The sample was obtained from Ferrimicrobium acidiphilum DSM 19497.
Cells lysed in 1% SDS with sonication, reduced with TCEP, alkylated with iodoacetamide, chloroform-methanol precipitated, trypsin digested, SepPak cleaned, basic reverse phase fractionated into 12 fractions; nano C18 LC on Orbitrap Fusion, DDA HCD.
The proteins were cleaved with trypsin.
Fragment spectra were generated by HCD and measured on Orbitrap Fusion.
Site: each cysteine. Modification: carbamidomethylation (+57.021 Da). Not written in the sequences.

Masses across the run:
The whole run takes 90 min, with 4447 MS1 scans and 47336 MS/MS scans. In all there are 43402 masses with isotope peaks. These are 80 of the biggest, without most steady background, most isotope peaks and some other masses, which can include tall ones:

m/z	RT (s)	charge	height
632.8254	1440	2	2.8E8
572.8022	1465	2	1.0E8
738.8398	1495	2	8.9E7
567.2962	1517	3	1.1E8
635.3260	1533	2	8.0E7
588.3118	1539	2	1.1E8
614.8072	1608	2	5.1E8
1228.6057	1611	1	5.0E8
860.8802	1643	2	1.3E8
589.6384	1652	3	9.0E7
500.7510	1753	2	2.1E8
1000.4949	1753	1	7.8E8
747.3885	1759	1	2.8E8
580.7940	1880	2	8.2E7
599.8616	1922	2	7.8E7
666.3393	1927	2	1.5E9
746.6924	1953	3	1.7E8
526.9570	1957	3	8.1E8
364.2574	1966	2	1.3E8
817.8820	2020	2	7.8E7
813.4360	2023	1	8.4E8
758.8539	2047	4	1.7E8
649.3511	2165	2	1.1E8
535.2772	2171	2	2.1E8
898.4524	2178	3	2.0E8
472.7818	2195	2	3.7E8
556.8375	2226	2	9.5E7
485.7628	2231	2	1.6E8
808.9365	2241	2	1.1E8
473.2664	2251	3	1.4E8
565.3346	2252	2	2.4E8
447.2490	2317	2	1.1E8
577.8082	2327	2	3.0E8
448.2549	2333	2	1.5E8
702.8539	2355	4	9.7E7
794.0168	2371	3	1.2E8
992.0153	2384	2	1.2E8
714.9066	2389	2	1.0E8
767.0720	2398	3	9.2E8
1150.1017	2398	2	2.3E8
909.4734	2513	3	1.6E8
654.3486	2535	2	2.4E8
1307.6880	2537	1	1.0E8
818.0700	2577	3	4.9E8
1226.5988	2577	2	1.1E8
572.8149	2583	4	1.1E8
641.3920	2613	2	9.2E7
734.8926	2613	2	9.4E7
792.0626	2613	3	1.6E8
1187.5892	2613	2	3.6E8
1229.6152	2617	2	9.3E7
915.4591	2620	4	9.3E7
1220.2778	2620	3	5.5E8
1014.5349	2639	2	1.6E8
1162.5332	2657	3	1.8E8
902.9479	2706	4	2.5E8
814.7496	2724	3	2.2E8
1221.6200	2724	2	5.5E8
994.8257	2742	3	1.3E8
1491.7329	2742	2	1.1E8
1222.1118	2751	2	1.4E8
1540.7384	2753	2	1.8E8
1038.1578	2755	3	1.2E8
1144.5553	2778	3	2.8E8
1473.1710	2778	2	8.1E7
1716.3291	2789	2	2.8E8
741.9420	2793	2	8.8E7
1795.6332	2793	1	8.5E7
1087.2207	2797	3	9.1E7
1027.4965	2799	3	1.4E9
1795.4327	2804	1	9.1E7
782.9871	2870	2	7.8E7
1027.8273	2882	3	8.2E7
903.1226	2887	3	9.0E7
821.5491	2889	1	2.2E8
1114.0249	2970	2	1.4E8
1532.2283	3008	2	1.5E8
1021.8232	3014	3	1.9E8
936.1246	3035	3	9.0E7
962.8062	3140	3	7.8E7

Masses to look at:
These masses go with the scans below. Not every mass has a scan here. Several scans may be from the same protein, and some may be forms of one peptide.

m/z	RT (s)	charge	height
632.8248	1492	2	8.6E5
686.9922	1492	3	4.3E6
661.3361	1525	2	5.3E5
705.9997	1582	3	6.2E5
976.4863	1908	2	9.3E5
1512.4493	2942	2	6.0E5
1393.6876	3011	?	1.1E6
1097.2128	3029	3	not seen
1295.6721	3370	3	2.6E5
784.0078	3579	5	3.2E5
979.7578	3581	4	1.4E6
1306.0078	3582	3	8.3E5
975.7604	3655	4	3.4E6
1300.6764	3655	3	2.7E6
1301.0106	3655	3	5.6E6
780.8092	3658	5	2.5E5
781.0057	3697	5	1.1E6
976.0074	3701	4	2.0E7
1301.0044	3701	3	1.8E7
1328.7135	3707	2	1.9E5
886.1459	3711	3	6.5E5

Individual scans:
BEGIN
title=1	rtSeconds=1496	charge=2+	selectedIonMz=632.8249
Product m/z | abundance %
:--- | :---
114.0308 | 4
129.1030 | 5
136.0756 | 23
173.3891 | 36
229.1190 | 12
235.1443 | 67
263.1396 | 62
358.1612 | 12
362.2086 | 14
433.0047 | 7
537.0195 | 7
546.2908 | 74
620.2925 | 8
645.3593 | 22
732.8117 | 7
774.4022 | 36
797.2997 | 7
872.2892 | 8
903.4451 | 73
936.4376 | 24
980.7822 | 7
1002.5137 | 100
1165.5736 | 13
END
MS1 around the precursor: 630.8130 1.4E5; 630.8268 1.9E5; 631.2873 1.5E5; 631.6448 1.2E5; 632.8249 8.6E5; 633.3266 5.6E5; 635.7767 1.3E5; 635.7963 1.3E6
Peak assignments: 546.2908 (y5), 645.3593 (y6 +V), 774.4022 (y7 +E), 1002.5137 (y9 +VE), 1165.5736 (y10 +Y), 263.1396 (b2 +VY), 362.2086 (b3 +V), 620.2925 (b5 +EE), 903.4451 (b8 +VPS), 129.1030 (y1-H2O), 235.1443 (a2), 229.1190 (VE internal), 358.1612 (VEE internal), 136.0756 (Imm-Y)
Assignment: VYVEEVPSSQK (very strong)
From: Phage tail sheath protein (FEAC_28460, A0A0D8FR14)

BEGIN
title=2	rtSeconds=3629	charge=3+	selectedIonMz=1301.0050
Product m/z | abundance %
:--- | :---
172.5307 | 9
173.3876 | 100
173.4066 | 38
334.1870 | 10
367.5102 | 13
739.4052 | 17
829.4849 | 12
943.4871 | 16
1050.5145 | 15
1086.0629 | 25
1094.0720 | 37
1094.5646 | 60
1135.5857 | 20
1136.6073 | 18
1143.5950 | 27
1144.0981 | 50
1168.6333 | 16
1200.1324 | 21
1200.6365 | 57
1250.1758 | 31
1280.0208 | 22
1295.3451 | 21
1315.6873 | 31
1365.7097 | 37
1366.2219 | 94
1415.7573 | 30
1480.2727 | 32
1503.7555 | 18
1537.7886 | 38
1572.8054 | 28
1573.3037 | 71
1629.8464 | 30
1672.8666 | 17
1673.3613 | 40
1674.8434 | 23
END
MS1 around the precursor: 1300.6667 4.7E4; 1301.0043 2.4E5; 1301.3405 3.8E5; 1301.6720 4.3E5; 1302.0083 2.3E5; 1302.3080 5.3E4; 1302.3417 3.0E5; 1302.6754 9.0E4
Peak assignments: -
Assignment: none found

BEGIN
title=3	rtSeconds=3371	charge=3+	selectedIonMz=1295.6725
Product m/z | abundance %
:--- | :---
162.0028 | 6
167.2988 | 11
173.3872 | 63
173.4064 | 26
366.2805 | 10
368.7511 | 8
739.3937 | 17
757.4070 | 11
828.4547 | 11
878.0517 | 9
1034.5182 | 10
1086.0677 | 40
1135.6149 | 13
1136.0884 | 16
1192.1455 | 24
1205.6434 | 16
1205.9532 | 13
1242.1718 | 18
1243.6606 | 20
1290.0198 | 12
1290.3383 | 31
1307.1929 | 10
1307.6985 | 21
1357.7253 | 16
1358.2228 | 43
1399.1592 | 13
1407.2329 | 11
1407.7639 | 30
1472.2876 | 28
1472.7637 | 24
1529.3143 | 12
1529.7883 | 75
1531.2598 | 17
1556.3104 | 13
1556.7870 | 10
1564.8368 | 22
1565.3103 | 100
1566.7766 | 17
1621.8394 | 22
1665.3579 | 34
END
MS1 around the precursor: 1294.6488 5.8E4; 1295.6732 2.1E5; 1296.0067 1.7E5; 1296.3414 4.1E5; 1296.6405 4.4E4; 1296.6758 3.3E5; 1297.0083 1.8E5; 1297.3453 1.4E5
Peak assignments: 1034.5182 (y9), 1086.0677 (y20++), 1135.6149 (y21++ +V), 1192.1455 (y22++ +I), 1307.1929 (y24++ +MV), 1357.7253 (y25++ +T), 1407.2329 (y26++ +V), 1529.3143 (y28++ +DE), 1564.8368 (y29++ +A), 757.4070 (b8), 828.4547 (b9 +A), 1556.7870 (y14-H2O), 1556.3104 (y29-NH3++), 739.3937 (b8-H2O), 1290.0198 (parent-NH3+++), 1307.6985 (y24++ isotope), 1358.2228 (y25++ isotope)
Assignment: TGIN[Deamidated]GLSIADEVTMVIVPDLVTAATRPDGTIDLAMWK (very weak)
From: Phage tail sheath protein (FEAC_28460, A0A0D8FR14), if the peptide is right

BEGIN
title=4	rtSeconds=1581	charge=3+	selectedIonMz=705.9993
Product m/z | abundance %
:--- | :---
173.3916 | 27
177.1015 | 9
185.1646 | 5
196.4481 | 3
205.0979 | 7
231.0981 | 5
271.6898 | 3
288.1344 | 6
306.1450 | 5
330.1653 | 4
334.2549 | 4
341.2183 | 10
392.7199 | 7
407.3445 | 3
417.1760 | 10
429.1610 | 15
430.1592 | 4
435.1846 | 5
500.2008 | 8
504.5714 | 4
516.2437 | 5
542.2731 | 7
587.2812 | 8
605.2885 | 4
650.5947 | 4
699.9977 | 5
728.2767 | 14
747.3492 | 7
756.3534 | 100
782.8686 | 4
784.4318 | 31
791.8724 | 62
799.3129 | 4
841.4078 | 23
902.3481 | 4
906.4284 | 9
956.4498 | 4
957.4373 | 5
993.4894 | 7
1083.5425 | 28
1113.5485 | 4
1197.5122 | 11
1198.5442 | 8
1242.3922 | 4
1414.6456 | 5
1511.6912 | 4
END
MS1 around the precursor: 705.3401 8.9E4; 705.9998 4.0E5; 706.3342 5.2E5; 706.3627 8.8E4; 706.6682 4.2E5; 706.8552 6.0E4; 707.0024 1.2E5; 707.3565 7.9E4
Peak assignments: 784.4318 (y7), 392.7199 (y7++), 1083.5425 (y10 +PSD), 542.2731 (y10++), 1414.6456 (y13 +TDD), 1511.6912 (y14 +P), 756.3534 (y14++), 791.8724 (y15++ +A), 841.4078 (y16++ +V), 956.4498 (y18++ +TE), 205.0979 (b2 +GF), 306.1450 (b3 +T), 435.1846 (b4 +E), 605.2885 (b6 +VA), 747.3492 (y14-H2O++), 782.8686 (y15-H2O++), 288.1344 (b3-H2O), 417.1760 (b4-H2O), 516.2437 (b5-H2O), 587.2812 (b6-H2O), 177.1015 (a2), 699.9977 (parent-H2O+++), 231.0981 (TE internal), 330.1653 (TEV internal), 429.1610 (PTDD internal)
Assignment: GFTEVAPTDDPSDPEGTKPR (strong)
From: Phage tail sheath protein (FEAC_28460, A0A0D8FR14)

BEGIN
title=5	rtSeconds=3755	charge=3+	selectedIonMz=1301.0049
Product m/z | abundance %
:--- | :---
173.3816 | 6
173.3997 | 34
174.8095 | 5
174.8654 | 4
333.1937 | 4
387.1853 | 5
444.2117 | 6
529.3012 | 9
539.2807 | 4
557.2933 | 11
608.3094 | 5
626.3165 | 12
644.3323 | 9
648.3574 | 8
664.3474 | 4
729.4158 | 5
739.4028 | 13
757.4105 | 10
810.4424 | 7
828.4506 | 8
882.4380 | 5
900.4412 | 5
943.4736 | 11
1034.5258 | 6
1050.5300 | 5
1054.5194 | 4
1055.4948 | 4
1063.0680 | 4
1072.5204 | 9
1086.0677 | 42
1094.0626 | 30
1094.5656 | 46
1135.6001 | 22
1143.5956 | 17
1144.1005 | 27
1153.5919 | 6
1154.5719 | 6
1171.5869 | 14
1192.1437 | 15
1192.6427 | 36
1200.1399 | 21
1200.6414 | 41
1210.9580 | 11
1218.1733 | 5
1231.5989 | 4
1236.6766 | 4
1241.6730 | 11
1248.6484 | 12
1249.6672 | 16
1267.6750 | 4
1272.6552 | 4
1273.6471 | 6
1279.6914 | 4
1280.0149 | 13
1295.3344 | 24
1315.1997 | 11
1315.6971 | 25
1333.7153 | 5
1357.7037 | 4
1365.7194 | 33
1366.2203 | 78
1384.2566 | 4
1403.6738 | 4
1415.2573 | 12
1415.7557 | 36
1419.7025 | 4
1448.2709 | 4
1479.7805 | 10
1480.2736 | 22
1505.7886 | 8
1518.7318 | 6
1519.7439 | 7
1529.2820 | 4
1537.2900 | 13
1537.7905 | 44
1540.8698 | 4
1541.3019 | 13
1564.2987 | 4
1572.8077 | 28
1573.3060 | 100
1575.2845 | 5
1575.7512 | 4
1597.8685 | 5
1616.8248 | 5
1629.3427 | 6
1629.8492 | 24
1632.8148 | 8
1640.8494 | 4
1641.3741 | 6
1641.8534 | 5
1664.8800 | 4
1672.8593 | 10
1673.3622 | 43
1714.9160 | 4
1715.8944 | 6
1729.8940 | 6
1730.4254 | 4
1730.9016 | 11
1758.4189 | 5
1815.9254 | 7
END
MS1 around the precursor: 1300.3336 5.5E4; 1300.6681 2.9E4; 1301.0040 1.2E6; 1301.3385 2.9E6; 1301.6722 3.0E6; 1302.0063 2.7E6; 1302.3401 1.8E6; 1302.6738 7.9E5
Peak assignments: 333.1937 (y2 +WK), 664.3474 (y5 +LAM[Oxidation]), 1050.5300 (y9), 1519.7439 (y13), 1094.0626 (y20++), 1143.5956 (y21++ +V), 1200.1399 (y22++ +I), 1249.6672 (y23++ +V), 1315.1997 (y24++ +M), 1365.7194 (y25++ +T), 1415.2573 (y26++ +V), 1479.7805 (y27++ +E), 1537.2900 (y28++ +D), 1572.8077 (y29++ +A), 1629.3427 (y30++ +I), 1672.8593 (y31++ +S), 387.1853 (b4), 444.2117 (b5 +G), 557.2933 (b6 +L), 644.3323 (b7 +S), 757.4105 (b8 +I), 828.4506 (b9 +A), 943.4736 (b10 +D), 1072.5204 (b11 +E), 1171.5869 (b12 +V), 1272.6552 (b13 +T), 1403.6738 (b14 +M), 1714.9160 (b17 +VIV), 1333.7153 (y25-CH4SO++), 1564.2987 (y29-NH3++), 539.2807 (b6-H2O), 626.3165 (b7-H2O), 739.4028 (b8-H2O), 810.4424 (b9-H2O), 1054.5194 (b11-H2O), 1055.4948 (b11-NH3), 1153.5919 (b12-H2O), 1154.5719 (b12-NH3), 529.3012 (a6), 729.4158 (a8), 1295.3344 (parent-NH3+++), 1094.5656 (y20++ isotope), 1144.1005 (y21++ isotope), 1200.6414 (y22++ isotope), 1315.6971 (y24++ isotope), 1366.2203 (y25++ isotope), 1415.7557 (y26++ isotope), 1480.2736 (y27++ isotope), 1537.7905 (y28++ isotope), 1573.3060 (y29++ isotope)
Assignment: TGIN[Deamidated]GLSIADEVTMVIVPDLVTAATRPDGTIDLAM[Oxidation]WK (weak); alternatively TGIN[Deamidated]GLSIADEVTM[Oxidation]VIVPDLVTAATRPDGTIDLAMWK (very weak)
Too few site-determining ions to place the modification firmly.
From: Phage tail sheath protein (FEAC_28460, A0A0D8FR14)

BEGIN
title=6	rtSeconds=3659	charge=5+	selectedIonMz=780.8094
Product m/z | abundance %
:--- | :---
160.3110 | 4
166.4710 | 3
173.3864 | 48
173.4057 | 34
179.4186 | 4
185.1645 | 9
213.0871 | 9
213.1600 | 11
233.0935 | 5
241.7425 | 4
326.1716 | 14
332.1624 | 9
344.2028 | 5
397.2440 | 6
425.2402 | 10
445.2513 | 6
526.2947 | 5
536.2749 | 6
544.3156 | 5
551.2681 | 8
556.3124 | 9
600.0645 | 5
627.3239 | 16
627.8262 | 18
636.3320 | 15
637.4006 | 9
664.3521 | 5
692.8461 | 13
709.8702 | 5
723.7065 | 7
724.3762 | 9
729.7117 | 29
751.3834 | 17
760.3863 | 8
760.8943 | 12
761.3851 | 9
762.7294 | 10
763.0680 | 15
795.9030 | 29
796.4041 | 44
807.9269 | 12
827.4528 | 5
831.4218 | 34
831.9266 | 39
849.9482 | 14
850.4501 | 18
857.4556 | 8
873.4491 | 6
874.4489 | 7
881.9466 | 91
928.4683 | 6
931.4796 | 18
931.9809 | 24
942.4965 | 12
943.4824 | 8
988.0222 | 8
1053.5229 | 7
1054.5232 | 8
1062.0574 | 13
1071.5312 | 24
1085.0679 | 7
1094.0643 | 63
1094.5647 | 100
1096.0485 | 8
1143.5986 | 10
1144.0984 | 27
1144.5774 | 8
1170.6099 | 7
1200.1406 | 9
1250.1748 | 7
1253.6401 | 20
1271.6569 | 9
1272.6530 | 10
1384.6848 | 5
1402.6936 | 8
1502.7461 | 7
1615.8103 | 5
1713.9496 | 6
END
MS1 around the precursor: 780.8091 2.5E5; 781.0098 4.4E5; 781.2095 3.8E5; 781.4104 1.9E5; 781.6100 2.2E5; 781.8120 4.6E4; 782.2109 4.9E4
Peak assignments: 551.2681 (y4), 664.3521 (y5 +L), 760.3863 (y13++), 795.9030 (y14++ +A), 831.4218 (y15++ +A), 881.9466 (y16++ +T), 931.4796 (y17++ +V), 988.0222 (y18++ +L), 1094.0643 (y20++ +PD), 729.7117 (y20+++), 1143.5986 (y21++ +V), 762.7294 (y21+++), 1200.1406 (y22++ +I), 556.3124 (b6), 942.4965 (b10), 1071.5312 (b11 +E), 1170.6099 (b12 +V), 1271.6569 (b13 +T), 1402.6936 (b14 +M), 874.4489 (y7-H2O), 1502.7461 (y13-NH3), 751.3834 (y13-H2O++), 849.9482 (y16-CH4SO++), 1062.0574 (y20-CH4SO++), 1085.0679 (y20-H2O++), 1053.5229 (b11-H2O), 1253.6401 (b13-H2O), 1384.6848 (b14-H2O), 185.1645 (VI-CO internal), 213.0871 (PD internal), 213.1600 (VI internal), 326.1716 (PDL internal), 332.1624 (VTM internal), 344.2028 (MVI internal), 425.2402 (IVPD internal), 445.2513 (TMVI internal), 760.8943 (y13++ isotope), 763.0680 (y21+++ isotope), 796.4041 (y14++ isotope), 831.9266 (y15++ isotope), 850.4501 (y16-CH4SO++ isotope), 931.9809 (y17++ isotope), 1054.5232 (b11-H2O isotope), 1094.5647 (y20++ isotope), 1144.0984 (y21++ isotope), 1272.6530 (b13 isotope)
Assignment: TGINGLSIADEVTMVIVPDLVTAATRPDGTIDLAM[Oxidation]WK (very strong)
From: Phage tail sheath protein (FEAC_28460, A0A0D8FR14)

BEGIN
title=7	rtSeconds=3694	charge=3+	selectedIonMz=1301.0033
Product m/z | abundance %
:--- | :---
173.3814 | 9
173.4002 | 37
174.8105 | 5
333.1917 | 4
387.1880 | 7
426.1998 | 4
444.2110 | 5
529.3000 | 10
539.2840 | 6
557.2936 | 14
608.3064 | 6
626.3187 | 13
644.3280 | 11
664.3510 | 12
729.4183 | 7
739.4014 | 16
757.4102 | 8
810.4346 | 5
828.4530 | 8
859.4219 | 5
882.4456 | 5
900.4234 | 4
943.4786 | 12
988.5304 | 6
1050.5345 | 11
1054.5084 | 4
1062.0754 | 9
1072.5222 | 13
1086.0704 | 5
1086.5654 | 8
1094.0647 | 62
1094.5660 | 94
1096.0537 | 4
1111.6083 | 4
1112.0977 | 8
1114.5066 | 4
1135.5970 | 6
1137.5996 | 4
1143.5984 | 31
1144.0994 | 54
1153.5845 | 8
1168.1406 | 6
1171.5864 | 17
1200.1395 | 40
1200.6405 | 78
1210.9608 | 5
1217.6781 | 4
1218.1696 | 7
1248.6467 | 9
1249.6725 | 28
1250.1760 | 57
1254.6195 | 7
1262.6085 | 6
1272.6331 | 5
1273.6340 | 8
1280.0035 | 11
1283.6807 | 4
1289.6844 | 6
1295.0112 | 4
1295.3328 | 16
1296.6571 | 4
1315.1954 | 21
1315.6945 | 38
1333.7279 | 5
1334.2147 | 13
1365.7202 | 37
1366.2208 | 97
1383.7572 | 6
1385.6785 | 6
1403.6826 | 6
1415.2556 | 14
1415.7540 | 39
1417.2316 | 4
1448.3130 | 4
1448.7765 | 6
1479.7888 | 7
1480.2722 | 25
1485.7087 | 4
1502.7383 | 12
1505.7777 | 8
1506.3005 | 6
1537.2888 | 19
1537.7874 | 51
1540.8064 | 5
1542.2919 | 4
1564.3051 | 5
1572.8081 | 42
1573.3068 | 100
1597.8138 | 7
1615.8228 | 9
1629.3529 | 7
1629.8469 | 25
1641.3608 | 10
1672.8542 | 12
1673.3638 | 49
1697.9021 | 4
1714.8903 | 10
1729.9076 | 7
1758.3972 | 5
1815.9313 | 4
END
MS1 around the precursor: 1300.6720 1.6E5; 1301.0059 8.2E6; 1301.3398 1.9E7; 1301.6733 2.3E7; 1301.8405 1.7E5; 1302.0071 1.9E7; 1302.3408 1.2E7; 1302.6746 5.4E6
Compared with scan 6, this peptide measures about 0.98 Da heavier. The peaks in common include scan 6's y5, y20++, y21++ and y22++. Shifted by that mass: that scan's b6 to 557.2936, b10 to 943.4786, b11 to 1072.5222, b12 to 1171.5864, b13 to 1272.6331.
Peak assignments: 333.1917 (y2 +WK), 664.3510 (y5 +LAM[Oxidation]), 1050.5345 (y9), 1262.6085 (y11 +PD), 1094.0647 (y20++), 1143.5984 (y21++ +V), 1200.1395 (y22++ +I), 1249.6725 (y23++ +V), 1315.1954 (y24++ +M), 1365.7202 (y25++ +T), 1415.2556 (y26++ +V), 1479.7888 (y27++ +E), 1537.2888 (y28++ +D), 1572.8081 (y29++ +A), 1629.3529 (y30++ +I), 1672.8542 (y31++ +S), 387.1880 (b4), 444.2110 (b5 +G), 557.2936 (b6 +L), 644.3280 (b7 +S), 757.4102 (b8 +I), 828.4530 (b9 +A), 943.4786 (b10 +D), 1072.5222 (b11 +E), 1171.5864 (b12 +V), 1272.6331 (b13 +T), 1403.6826 (b14 +M), 1502.7383 (b15 +V), 1615.8228 (b16 +I), 1714.8903 (b17 +V), 1168.1406 (y22-CH4SO++), 1217.6781 (y23-CH4SO++), 1333.7279 (y25-CH4SO++), 1540.8064 (y29-CH4SO++), 1564.3051 (y29-NH3++), 426.1998 (b5-H2O), 539.2840 (b6-H2O), 626.3187 (b7-H2O), 739.4014 (b8-H2O), 810.4346 (b9-H2O), 1054.5084 (b11-H2O), 1153.5845 (b12-H2O), 1254.6195 (b13-H2O), 1385.6785 (b14-H2O), 1485.7087 (b15-NH3), 1597.8138 (b16-H2O), 1417.2316 (b28-H2O++), 529.3000 (a6), 729.4183 (a8), 1295.0112 (parent-H2O+++), 1295.3328 (parent-NH3+++), 1094.5660 (y20++ isotope), 1144.0994 (y21++ isotope), 1200.6405 (y22++ isotope), 1218.1696 (y23-CH4SO++ isotope), 1250.1760 (y23++ isotope), 1315.6945 (y24++ isotope), 1366.2208 (y25++ isotope), 1415.7540 (y26++ isotope), 1537.7874 (y28++ isotope), 1573.3068 (y29++ isotope), 1629.8469 (y30++ isotope)
Assignment: TGIN[Deamidated]GLSIADEVTMVIVPDLVTAATRPDGTIDLAM[Oxidation]WK (strong)
From: Phage tail sheath protein (FEAC_28460, A0A0D8FR14)

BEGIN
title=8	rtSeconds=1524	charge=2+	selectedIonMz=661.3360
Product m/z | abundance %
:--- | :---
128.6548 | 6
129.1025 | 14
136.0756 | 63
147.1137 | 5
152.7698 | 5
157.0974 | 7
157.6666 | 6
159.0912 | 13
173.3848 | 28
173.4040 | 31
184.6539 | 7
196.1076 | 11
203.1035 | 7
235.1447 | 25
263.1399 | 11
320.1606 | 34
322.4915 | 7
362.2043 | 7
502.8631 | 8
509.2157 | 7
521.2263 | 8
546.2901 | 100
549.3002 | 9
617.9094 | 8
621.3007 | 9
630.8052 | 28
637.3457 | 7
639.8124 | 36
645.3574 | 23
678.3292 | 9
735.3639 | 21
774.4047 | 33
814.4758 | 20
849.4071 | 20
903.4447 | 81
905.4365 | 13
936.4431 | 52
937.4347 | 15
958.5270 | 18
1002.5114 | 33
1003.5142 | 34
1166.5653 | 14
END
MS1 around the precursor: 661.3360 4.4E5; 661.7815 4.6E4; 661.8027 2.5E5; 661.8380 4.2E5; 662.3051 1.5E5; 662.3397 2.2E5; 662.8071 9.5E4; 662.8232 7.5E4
Compared with scan 1, the neutral mass is about 57.02 Da heavier. Shared peaks include that scan's y5, y6, y7 and y9. Shifted by that mass: scan 1's b2 to 320.1606 (b3 here).
Peak assignments: 147.1137 (y1 +K), 362.2043 (y3 +SQ), 546.2901 (y5 +PS), 645.3574 (y6 +V), 774.4047 (y7 +E), 903.4447 (y8 +E), 1002.5114 (y9 +V), 157.0974 (b2 +GV), 320.1606 (b3 +Y), 129.1025 (a2), 235.1447 (VY-CO internal), 263.1399 (VY internal), 521.2263 (YVEE internal), 136.0756 (Imm-Y), 1003.5142 (y9 isotope)
Assignment: GVYVEEVPSSQK (very strong)
From: Phage tail sheath protein (FEAC_28460, A0A0D8FR14)

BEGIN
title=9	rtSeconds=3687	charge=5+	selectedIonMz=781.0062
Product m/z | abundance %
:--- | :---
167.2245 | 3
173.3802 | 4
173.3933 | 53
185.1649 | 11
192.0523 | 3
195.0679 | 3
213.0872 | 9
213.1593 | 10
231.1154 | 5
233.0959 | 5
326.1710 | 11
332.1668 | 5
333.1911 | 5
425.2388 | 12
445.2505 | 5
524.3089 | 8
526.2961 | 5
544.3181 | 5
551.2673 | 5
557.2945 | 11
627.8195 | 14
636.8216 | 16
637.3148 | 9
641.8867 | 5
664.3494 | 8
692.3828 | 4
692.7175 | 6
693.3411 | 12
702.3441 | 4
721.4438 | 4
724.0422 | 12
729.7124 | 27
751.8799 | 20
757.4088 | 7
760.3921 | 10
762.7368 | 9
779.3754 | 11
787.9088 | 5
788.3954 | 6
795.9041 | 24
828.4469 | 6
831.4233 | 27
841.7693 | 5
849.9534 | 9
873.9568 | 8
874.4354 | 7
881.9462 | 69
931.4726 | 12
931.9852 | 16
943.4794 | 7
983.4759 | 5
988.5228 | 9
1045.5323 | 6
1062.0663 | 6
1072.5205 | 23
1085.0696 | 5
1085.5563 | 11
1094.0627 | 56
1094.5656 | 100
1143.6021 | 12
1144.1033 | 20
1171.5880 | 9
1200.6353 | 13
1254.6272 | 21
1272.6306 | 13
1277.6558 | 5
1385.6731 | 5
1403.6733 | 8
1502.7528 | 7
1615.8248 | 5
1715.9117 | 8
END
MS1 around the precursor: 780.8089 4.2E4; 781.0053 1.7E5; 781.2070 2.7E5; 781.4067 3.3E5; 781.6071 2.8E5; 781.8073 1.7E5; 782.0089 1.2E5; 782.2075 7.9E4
Same neutral mass as scan 7, in a different charge state and at about the same time. Recurring here: scan 7's b13, b14, b15, b16, y2, y5, y20++ and y21++.
Peak assignments: 333.1911 (y2 +WK), 551.2673 (y4 +AM[Oxidation]), 664.3494 (y5 +L), 779.3754 (y6 +D), 760.3921 (y13++), 795.9041 (y14++ +A), 831.4233 (y15++ +A), 881.9462 (y16++ +T), 931.4726 (y17++ +V), 1045.5323 (y19++ +DL), 1094.0627 (y20++ +P), 729.7124 (y20+++), 1143.6021 (y21++ +V), 762.7368 (y21+++), 557.2945 (b6), 757.4088 (b8 +SI), 828.4469 (b9 +A), 943.4794 (b10 +D), 1072.5205 (b11 +E), 1171.5880 (b12 +V), 1272.6306 (b13 +T), 1403.6733 (b14 +M), 1502.7528 (b15 +V), 1615.8248 (b16 +I), 751.8799 (y13-NH3++), 1062.0663 (y20-CH4SO++), 1085.0696 (y20-H2O++), 1085.5563 (y20-NH3++), 1254.6272 (b13-H2O), 1385.6731 (b14-H2O), 185.1649 (VI-CO internal), 213.0872 (PD internal), 213.1593 (VI internal), 231.1154 (MV internal), 233.0959 (TM internal), 326.1710 (PDL internal), 332.1668 (VTM internal), 425.2388 (IVPD internal), 445.2505 (TMVI internal), 1094.5656 (y20++ isotope), 1144.1033 (y21++ isotope)
Assignment: TGIN[Deamidated]GLSIADEVTMVIVPDLVTAATRPDGTIDLAM[Oxidation]WK (strong)
From: Phage tail sheath protein (FEAC_28460, A0A0D8FR14)

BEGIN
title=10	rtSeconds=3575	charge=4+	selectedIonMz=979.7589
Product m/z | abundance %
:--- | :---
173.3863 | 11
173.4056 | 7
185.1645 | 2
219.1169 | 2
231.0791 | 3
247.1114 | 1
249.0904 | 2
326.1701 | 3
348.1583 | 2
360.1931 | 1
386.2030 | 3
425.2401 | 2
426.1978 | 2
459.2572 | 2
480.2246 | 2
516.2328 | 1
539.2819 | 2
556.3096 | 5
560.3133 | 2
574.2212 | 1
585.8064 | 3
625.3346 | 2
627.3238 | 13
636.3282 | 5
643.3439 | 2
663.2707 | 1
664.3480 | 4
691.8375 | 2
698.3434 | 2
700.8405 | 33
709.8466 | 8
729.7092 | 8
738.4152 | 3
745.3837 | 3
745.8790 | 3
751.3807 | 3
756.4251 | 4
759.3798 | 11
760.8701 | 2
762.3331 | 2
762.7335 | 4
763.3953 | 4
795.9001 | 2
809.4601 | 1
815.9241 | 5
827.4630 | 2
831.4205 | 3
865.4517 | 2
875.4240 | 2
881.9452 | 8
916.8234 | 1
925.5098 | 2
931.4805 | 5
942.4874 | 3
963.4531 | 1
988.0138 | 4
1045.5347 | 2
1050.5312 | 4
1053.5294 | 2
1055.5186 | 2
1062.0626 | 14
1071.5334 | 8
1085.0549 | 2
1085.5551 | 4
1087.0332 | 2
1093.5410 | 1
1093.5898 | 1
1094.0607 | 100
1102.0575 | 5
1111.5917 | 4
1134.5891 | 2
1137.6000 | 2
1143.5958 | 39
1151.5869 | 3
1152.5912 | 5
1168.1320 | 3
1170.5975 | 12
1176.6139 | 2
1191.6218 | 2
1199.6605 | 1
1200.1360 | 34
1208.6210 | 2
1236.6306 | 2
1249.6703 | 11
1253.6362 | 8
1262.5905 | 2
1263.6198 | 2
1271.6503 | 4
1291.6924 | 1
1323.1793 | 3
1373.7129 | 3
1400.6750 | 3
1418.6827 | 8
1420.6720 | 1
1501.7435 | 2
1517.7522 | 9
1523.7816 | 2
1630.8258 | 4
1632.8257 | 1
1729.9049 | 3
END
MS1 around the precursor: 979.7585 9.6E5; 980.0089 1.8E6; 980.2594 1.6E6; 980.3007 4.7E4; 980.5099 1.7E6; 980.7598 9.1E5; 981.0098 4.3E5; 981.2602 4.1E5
Against scan 6, the neutral mass is about 16.00 Da heavier. The peaks in common include that scan's y16++, y17++, y18++, y20++, y20+++, y21++, y21+++ and y22++. Shifted by that mass: scan 6's b14 to 1418.6827.
Peak assignments: 480.2246 (y3 +M[Oxidation]WK), 664.3480 (y5 +LA), 1050.5312 (y9), 795.9001 (y14++), 831.4205 (y15++ +A), 881.9452 (y16++ +T), 931.4805 (y17++ +V), 988.0138 (y18++ +L), 1045.5347 (y19++ +D), 1094.0607 (y20++ +P), 729.7092 (y20+++), 1143.5958 (y21++ +V), 762.7335 (y21+++), 1200.1360 (y22++ +I), 1249.6703 (y23++ +V), 1323.1793 (y24++ +M[Oxidation]), 1373.7129 (y25++ +T), 386.2030 (b4), 556.3096 (b6 +GL), 643.3439 (b7 +S), 756.4251 (b8 +I), 827.4630 (b9 +A), 942.4874 (b10 +D), 1071.5334 (b11 +E), 1170.5975 (b12 +V), 1271.6503 (b13 +T), 1418.6827 (b14 +M[Oxidation]), 1517.7522 (b15 +V), 1630.8258 (b16 +I), 1729.9049 (b17 +V), 1501.7435 (y13-H2O), 751.3807 (y13-H2O++), 1062.0626 (y20-CH4SO++), 1085.0549 (y20-H2O++), 1085.5551 (y20-NH3++), 1111.5917 (y21-CH4SO++), 1134.5891 (y21-H2O++), 1168.1320 (y22-CH4SO++), 1191.6218 (y22-NH3++), 426.1978 (b5-NH3), 539.2819 (b6-NH3), 625.3346 (b7-H2O), 738.4152 (b8-H2O), 809.4601 (b9-H2O), 1053.5294 (b11-H2O), 1152.5912 (b12-H2O), 1253.6362 (b13-H2O), 1400.6750 (b14-H2O), 219.1169 (M[Oxidation]V-CO internal), 231.0791 (TM[Oxidation]-H2O internal), 247.1114 (M[Oxidation]V internal), 249.0904 (TM[Oxidation] internal), 326.1701 (PDL internal), 348.1583 (VTM[Oxidation] internal), 360.1931 (M[Oxidation]VI internal), 425.2401 (IVPD internal)
Assignment: TGINGLSIADEVTM[Oxidation]VIVPDLVTAATRPDGTIDLAM[Oxidation]WK (very strong)
From: Phage tail sheath protein (FEAC_28460, A0A0D8FR14)

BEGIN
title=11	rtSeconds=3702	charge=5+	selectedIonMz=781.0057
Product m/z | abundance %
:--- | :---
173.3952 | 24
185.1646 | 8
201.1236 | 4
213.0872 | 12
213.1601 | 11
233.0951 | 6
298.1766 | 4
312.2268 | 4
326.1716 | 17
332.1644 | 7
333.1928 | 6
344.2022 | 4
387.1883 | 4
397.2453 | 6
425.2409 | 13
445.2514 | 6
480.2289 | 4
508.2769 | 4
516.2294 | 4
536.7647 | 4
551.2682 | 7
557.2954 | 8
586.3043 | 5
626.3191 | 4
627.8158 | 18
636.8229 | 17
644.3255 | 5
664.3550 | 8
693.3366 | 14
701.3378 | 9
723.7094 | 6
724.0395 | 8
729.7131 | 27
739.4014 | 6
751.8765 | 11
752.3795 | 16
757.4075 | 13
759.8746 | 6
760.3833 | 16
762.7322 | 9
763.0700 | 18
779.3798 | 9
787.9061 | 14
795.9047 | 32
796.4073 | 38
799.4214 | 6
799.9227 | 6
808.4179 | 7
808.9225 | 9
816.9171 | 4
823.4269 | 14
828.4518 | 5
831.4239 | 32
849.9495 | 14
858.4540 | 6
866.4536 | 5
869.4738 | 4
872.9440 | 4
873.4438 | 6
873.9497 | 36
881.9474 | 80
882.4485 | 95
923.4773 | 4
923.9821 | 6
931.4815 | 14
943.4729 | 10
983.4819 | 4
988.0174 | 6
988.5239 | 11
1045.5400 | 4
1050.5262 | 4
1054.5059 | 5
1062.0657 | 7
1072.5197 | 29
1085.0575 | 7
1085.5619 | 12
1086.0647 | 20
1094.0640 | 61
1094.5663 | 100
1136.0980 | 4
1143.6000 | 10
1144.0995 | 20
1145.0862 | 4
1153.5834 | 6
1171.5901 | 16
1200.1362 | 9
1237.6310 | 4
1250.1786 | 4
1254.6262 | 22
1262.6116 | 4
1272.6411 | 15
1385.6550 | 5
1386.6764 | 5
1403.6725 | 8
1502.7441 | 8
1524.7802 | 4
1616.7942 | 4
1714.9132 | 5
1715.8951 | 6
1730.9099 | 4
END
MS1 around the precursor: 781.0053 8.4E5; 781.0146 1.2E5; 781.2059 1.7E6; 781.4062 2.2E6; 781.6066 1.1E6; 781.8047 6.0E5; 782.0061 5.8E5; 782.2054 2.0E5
The same precursor as scan 9 and at about the same time. Shared peaks include scan 9's y15++, y16++, y17++, y19++, y20++, y20+++, y21++ and y21+++.
Peak assignments: 333.1928 (y2 +WK), 480.2289 (y3 +M[Oxidation]), 551.2682 (y4 +A), 664.3550 (y5 +L), 779.3798 (y6 +D), 1050.5262 (y9 +GTI), 1262.6116 (y11 +PD), 760.3833 (y13++ +TR), 795.9047 (y14++ +A), 831.4239 (y15++ +A), 881.9474 (y16++ +T), 931.4815 (y17++ +V), 988.0174 (y18++ +L), 1045.5400 (y19++ +D), 1094.0640 (y20++ +P), 729.7131 (y20+++), 1143.6000 (y21++ +V), 762.7322 (y21+++), 1200.1362 (y22++ +I), 387.1883 (b4), 557.2954 (b6 +GL), 644.3255 (b7 +S), 757.4075 (b8 +I), 828.4518 (b9 +A), 943.4729 (b10 +D), 1072.5197 (b11 +E), 1171.5901 (b12 +V), 1272.6411 (b13 +T), 1403.6725 (b14 +M), 1502.7441 (b15 +V), 1714.9132 (b17 +IV), 701.3378 (y12-NH3++), 751.8765 (y13-NH3++), 799.4214 (y15-CH4SO++), 849.9495 (y16-CH4SO++), 872.9440 (y16-H2O++), 873.4438 (y16-NH3++), 1062.0657 (y20-CH4SO++), 1085.0575 (y20-H2O++), 1085.5619 (y20-NH3++), 626.3191 (b7-H2O), 739.4014 (b8-H2O), 1054.5059 (b11-H2O), 1153.5834 (b12-H2O), 1254.6262 (b13-H2O), 1385.6550 (b14-H2O), 185.1646 (VI-CO internal), 201.1236 (LS internal), 213.0872 (PD internal), 213.1601 (VI internal), 233.0951 (TM internal), 312.2268 (VIV internal), 326.1716 (PDL internal), 332.1644 (VTM internal), 344.2022 (MVI internal), 425.2409 (IVPD internal), 445.2514 (TMVI internal), 752.3795 (y13-NH3++ isotope), 763.0700 (y21+++ isotope), 796.4073 (y14++ isotope), 799.9227 (y15-CH4SO++ isotope), 882.4485 (y16++ isotope), 988.5239 (y18++ isotope), 1086.0647 (y20-NH3++ isotope), 1094.5663 (y20++ isotope), 1144.0995 (y21++ isotope)
Assignment: TGIN[Deamidated]GLSIADEVTMVIVPDLVTAATRPDGTIDLAM[Oxidation]WK (strong)
From: Phage tail sheath protein (FEAC_28460, A0A0D8FR14)

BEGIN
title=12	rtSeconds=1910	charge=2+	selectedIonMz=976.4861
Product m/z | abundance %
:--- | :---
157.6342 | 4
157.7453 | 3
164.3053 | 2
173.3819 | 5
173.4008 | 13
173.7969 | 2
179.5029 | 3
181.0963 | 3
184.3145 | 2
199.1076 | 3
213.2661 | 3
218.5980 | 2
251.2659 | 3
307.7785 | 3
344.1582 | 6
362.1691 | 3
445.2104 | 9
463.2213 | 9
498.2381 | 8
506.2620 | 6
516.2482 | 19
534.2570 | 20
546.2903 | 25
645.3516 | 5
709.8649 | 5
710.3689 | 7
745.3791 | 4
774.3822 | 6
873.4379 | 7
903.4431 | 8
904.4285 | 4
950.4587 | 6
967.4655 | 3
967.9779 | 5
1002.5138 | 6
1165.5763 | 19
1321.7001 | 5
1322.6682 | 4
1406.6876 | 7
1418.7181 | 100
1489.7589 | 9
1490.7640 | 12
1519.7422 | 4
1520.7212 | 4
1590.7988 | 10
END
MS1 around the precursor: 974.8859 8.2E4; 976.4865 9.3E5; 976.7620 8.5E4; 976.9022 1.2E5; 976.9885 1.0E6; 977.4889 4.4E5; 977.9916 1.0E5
Against scan 8, this peptide measures about 630.30 Da heavier. Shared peaks include that scan's y5, y6, y8 and y9. Shifted by that mass: scan 8's b3 to 950.4587 (b9 here).
Peak assignments: 546.2903 (y5), 645.3516 (y6 +V), 903.4431 (y8 +EE), 1002.5138 (y9 +V), 1165.5763 (y10 +Y), 1418.7181 (y13 +PGV), 709.8649 (y13++), 1489.7589 (y14 +A), 745.3791 (y14++), 199.1076 (b2 +PT), 362.1691 (b3 +Y), 463.2213 (b4 +T), 534.2570 (b5 +A), 950.4587 (b9), 1406.6876 (b13), 181.0963 (b2-H2O), 344.1582 (b3-H2O), 445.2104 (b4-H2O), 516.2482 (b5-H2O), 506.2620 (a5), 967.9779 (parent-NH3++), 710.3689 (y13++ isotope), 1490.7640 (y14 isotope)
Assignment: PTYTAPGVYVEEVPSSQK (very strong)
From: Phage tail sheath protein (FEAC_28460, A0A0D8FR14)

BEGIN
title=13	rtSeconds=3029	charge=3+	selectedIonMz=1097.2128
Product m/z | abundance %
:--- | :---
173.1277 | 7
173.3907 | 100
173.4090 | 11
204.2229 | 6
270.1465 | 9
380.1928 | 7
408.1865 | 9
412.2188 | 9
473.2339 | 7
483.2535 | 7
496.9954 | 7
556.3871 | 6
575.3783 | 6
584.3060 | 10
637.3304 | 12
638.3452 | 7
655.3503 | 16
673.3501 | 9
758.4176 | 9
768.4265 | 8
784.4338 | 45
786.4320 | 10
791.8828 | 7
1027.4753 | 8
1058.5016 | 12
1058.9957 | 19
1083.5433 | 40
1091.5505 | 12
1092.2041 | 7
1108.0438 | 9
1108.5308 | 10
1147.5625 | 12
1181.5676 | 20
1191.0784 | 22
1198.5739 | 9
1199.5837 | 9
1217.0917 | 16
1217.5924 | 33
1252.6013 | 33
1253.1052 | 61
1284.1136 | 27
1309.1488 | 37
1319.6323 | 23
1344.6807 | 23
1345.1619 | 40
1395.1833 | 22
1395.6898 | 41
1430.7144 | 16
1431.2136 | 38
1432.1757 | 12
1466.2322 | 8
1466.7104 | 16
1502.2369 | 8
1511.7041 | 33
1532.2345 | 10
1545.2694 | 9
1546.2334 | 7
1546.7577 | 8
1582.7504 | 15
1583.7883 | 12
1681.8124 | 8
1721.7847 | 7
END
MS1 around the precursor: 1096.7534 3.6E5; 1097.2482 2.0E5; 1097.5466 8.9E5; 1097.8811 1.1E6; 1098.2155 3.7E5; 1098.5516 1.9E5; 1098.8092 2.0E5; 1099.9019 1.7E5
Relative to scan 4, this peptide measures about 1173.64 Da heavier. Shared peaks include that scan's y7, y10, y14 and y15++.
Peak assignments: 784.4338 (y7), 1083.5433 (y10 +PSD), 1198.5739 (y11 +D), 1511.7041 (y14 +PTD), 1582.7504 (y15 +A), 791.8828 (y15++), 1681.8124 (y16 +V), 1058.5016 (y20++), 1108.0438 (y21++ +V), 1181.5676 (y22++ +F), 1217.0917 (y23++ +A), 1252.6013 (y24++ +A), 1309.1488 (y25++ +I), 1344.6807 (y26++ +A), 1395.1833 (y27++ +T), 1430.7144 (y28++ +A), 1466.2322 (y29++ +A), 1545.2694 (y31++ +SA), 673.3501 (b8), 786.4320 (b9 +I), 270.1465 (b3-H2O), 412.2188 (b5-H2O), 483.2535 (b6-H2O), 584.3060 (b7-H2O), 655.3503 (b8-H2O), 768.4265 (b9-H2O), 173.1277 (a2), 1091.5505 (parent-NH3+++), 1058.9957 (y20++ isotope), 1199.5837 (y11 isotope), 1217.5924 (y23++ isotope), 1253.1052 (y24++ isotope), 1395.6898 (y27++ isotope), 1431.2136 (y28++ isotope)
Assignment: SLSAAATAIAAFVGFTEVAPTDDPSDPEGTKPR (very strong)
From: Phage tail sheath protein (FEAC_28460, A0A0D8FR14)

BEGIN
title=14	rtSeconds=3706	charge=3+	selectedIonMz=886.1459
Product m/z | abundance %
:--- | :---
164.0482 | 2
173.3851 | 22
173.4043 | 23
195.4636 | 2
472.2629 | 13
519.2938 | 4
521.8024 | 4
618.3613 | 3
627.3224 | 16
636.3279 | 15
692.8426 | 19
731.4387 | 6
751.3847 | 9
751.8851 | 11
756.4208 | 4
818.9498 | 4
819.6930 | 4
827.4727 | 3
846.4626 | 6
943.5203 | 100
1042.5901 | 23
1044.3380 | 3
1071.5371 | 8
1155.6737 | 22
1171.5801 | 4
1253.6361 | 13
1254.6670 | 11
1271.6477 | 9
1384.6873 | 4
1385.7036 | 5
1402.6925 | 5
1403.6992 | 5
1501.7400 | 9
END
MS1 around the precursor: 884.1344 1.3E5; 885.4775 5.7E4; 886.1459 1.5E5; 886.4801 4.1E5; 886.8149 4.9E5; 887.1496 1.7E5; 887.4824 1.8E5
Against scan 6, the neutral mass is about 1243.59 Da lighter. The peaks in common include scan 6's b11, b13 and b14. Moved by the same mass, divided by the ion's charge: scan 6's y20++ to 472.2629 (y9++ here), y21++ to 521.8024 (y10++ here).
Peak assignments: 519.2938 (y5), 618.3613 (y6 +V), 731.4387 (y7 +L), 846.4626 (y8 +D), 943.5203 (y9 +P), 472.2629 (y9++), 1042.5901 (y10 +V), 521.8024 (y10++), 1155.6737 (y11 +I), 756.4208 (b8), 827.4727 (b9 +A), 1071.5371 (b11 +DE), 1271.6477 (b13 +VT), 1402.6925 (b14 +M), 1501.7400 (b15 +V), 1253.6361 (b13-H2O), 1384.6873 (b14-H2O), 1403.6992 (b14 isotope)
Assignment: TGINGLSIADEVTMVIVPDLVTAATR (strong)
From: Phage tail sheath protein (FEAC_28460, A0A0D8FR14)

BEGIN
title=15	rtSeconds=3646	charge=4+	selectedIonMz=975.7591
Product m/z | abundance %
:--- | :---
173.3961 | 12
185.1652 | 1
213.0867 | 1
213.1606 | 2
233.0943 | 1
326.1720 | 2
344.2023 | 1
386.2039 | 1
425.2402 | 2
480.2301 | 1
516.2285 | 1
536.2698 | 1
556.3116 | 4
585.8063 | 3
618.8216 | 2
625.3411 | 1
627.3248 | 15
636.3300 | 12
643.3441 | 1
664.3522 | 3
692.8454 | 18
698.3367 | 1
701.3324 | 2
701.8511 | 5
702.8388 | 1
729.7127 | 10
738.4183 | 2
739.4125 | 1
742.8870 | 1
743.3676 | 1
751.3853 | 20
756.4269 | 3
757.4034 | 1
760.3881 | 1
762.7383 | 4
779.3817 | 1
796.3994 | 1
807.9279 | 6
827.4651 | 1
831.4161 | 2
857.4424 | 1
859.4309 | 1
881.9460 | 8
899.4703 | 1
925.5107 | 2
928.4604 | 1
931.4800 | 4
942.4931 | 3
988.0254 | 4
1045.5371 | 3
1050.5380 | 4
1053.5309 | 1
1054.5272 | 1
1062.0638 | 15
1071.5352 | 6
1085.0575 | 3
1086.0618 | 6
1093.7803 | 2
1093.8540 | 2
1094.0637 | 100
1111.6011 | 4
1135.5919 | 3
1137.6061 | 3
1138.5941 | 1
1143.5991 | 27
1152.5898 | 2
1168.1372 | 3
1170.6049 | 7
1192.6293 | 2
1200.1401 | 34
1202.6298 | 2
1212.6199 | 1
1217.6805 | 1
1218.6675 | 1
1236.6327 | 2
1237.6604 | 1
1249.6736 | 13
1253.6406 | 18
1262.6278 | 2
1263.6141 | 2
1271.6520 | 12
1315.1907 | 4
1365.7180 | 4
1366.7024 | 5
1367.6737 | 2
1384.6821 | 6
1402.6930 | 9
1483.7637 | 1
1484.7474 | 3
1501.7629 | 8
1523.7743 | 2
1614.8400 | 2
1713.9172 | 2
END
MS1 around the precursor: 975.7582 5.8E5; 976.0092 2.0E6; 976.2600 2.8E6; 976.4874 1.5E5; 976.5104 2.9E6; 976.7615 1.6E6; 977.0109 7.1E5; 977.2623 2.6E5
Same neutral mass as scan 6, at another charge and at about the same time. Recurring here: scan 6's y16++, y17++, y18++, y20++, y20+++, y21++, y21+++ and y22++.
Peak assignments: 480.2301 (y3 +M[Oxidation]WK), 664.3522 (y5 +LA), 779.3817 (y6 +D), 1050.5380 (y9 +GTI), 760.3881 (y13++), 831.4161 (y15++ +AA), 881.9460 (y16++ +T), 931.4800 (y17++ +V), 988.0254 (y18++ +L), 1045.5371 (y19++ +D), 1094.0637 (y20++ +P), 729.7127 (y20+++), 1143.5991 (y21++ +V), 762.7383 (y21+++), 1200.1401 (y22++ +I), 1249.6736 (y23++ +V), 1315.1907 (y24++ +M), 1365.7180 (y25++ +T), 386.2039 (b4), 556.3116 (b6 +GL), 643.3441 (b7 +S), 756.4269 (b8 +I), 827.4651 (b9 +A), 942.4931 (b10 +D), 1071.5352 (b11 +E), 1170.6049 (b12 +V), 1271.6520 (b13 +T), 1402.6930 (b14 +M), 1501.7629 (b15 +V), 1614.8400 (b16 +I), 1713.9172 (b17 +V), 751.3853 (y13-H2O++), 1062.0638 (y20-CH4SO++), 1085.0575 (y20-H2O++), 1111.6011 (y21-CH4SO++), 1168.1372 (y22-CH4SO++), 1217.6805 (y23-CH4SO++), 738.4183 (b8-H2O), 1053.5309 (b11-H2O), 1152.5898 (b12-H2O), 1253.6406 (b13-H2O), 1384.6821 (b14-H2O), 1483.7637 (b15-H2O), 1484.7474 (b15-NH3), 185.1652 (VI-CO internal), 213.0867 (PD internal), 213.1606 (VI internal), 233.0943 (TM internal), 326.1720 (PDL internal), 344.2023 (MVI internal), 425.2402 (IVPD internal), 1054.5272 (b11-H2O isotope)
Assignment: TGINGLSIADEVTMVIVPDLVTAATRPDGTIDLAM[Oxidation]WK (very strong)
From: Phage tail sheath protein (FEAC_28460, A0A0D8FR14)

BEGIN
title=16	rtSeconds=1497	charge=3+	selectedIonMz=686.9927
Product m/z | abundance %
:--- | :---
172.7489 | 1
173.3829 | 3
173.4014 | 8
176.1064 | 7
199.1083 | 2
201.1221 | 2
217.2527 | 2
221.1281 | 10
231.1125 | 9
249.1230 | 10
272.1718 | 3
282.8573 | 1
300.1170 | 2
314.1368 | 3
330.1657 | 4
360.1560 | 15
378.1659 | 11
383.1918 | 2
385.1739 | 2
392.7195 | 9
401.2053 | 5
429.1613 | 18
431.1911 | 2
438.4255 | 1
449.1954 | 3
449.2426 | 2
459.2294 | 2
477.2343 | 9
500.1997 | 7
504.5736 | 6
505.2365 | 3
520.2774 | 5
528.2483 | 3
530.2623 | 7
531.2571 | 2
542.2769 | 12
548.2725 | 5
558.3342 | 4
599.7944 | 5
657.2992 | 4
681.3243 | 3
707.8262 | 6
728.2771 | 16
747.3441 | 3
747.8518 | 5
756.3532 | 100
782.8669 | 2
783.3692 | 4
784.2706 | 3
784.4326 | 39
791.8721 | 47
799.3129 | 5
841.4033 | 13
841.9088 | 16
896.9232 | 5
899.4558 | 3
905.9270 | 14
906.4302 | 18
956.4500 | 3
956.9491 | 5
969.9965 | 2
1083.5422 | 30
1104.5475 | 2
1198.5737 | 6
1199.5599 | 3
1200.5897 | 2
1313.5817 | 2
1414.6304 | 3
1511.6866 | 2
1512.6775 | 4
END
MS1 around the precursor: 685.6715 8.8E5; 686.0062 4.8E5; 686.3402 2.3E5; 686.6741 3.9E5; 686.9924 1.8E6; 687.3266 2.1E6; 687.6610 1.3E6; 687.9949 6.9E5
Against scan 4, this peptide measures about 57.02 Da lighter. Recurring here: that scan's y10, y10++, y13, y14, y14++, y15++, y16++ and y18++. Moved by the same mass: that scan's b3 to 249.1230 (b2 here), b4 to 378.1659 (b3 here), b6 to 548.2725 (b5 here).
Peak assignments: 272.1718 (y2 +PR), 558.3342 (y5 +GTK), 784.4326 (y7 +PE), 392.7195 (y7++), 899.4558 (y8 +D), 1083.5422 (y10 +PS), 542.2769 (y10++), 1198.5737 (y11 +D), 599.7944 (y11++), 1313.5817 (y12 +D), 657.2992 (y12++), 1414.6304 (y13 +T), 707.8262 (y13++), 1511.6866 (y14 +P), 756.3532 (y14++), 791.8721 (y15++ +A), 841.4033 (y16++ +V), 905.9270 (y17++ +E), 956.4500 (y18++ +T), 249.1230 (b2 +FT), 378.1659 (b3 +E), 477.2343 (b4 +V), 548.2725 (b5 +A), 747.3441 (y14-H2O++), 782.8669 (y15-H2O++), 896.9232 (y17-H2O++), 231.1125 (b2-H2O), 360.1560 (b3-H2O), 459.2294 (b4-H2O), 530.2623 (b5-H2O), 221.1281 (a2), 449.2426 (a4), 520.2774 (a5), 681.3243 (parent-NH3+++), 199.1083 (PT internal), 300.1170 (DPS internal), 314.1368 (PTD internal), 330.1657 (TEV internal), 385.1739 (APTD internal), 401.2053 (TEVA internal), 429.1613 (PTDD internal), 747.8518 (y14-H2O++ isotope), 841.9088 (y16++ isotope), 906.4302 (y17++ isotope), 956.9491 (y18++ isotope), 1512.6775 (y14 isotope)
Assignment: FTEVAPTDDPSDPEGTKPR (very strong)
From: Phage tail sheath protein (FEAC_28460, A0A0D8FR14)

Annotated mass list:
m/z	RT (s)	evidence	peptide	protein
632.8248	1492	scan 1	VYVEEVPSSQK	Phage tail sheath protein (A0A0D8FR14)
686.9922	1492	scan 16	FTEVAPTDDPSDPEGTKPR	Phage tail sheath protein (A0A0D8FR14)
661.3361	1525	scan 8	GVYVEEVPSSQK	Phage tail sheath protein (A0A0D8FR14)
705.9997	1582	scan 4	GFTEVAPTDDPSDPEGTKPR	Phage tail sheath protein (A0A0D8FR14)
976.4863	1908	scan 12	PTYTAPGVYVEEVPSSQK	Phage tail sheath protein (A0A0D8FR14)
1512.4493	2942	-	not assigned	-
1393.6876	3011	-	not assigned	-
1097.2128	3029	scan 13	SLSAAATAIAAFVGFTEVAPTDDPSDPEGTKPR	Phage tail sheath protein (A0A0D8FR14)
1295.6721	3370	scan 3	TGIN[Deamidated]GLSIADEVTMVIVPDLVTAATRPDGTIDLAMWK (only a guess)	Phage tail sheath protein (A0A0D8FR14), if the peptide is right
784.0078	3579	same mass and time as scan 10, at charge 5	TGINGLSIADEVTM[Oxidation]VIVPDLVTAATRPDGTIDLAM[Oxidation]WK	Phage tail sheath protein (A0A0D8FR14)
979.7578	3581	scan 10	TGINGLSIADEVTM[Oxidation]VIVPDLVTAATRPDGTIDLAM[Oxidation]WK	Phage tail sheath protein (A0A0D8FR14)
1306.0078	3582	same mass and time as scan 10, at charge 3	TGINGLSIADEVTM[Oxidation]VIVPDLVTAATRPDGTIDLAM[Oxidation]WK	Phage tail sheath protein (A0A0D8FR14)
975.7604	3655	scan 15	TGINGLSIADEVTMVIVPDLVTAATRPDGTIDLAM[Oxidation]WK	Phage tail sheath protein (A0A0D8FR14)
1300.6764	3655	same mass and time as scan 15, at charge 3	TGINGLSIADEVTMVIVPDLVTAATRPDGTIDLAM[Oxidation]WK	Phage tail sheath protein (A0A0D8FR14)
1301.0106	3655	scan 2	not assigned	-
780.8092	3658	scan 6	TGINGLSIADEVTMVIVPDLVTAATRPDGTIDLAM[Oxidation]WK	Phage tail sheath protein (A0A0D8FR14)
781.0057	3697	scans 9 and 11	TGIN[Deamidated]GLSIADEVTMVIVPDLVTAATRPDGTIDLAM[Oxidation]WK	Phage tail sheath protein (A0A0D8FR14)
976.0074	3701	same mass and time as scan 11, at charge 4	TGIN[Deamidated]GLSIADEVTMVIVPDLVTAATRPDGTIDLAM[Oxidation]WK	Phage tail sheath protein (A0A0D8FR14)
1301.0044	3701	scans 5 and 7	TGIN[Deamidated]GLSIADEVTMVIVPDLVTAATRPDGTIDLAM[Oxidation]WK	Phage tail sheath protein (A0A0D8FR14)
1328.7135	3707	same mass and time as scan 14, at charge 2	TGINGLSIADEVTMVIVPDLVTAATR	Phage tail sheath protein (A0A0D8FR14)
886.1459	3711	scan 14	TGINGLSIADEVTMVIVPDLVTAATR	Phage tail sheath protein (A0A0D8FR14)

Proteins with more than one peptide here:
- Scans 1, 4, 5, 6, 7, 8, 9, 10, 11, 12, 13, 14, 15 and 16: 8 peptides of Phage tail sheath protein (FEAC_28460, A0A0D8FR14). These scans cover residues 2-52 and 232-268 of its 521 residues. Scan 3 may belong here too.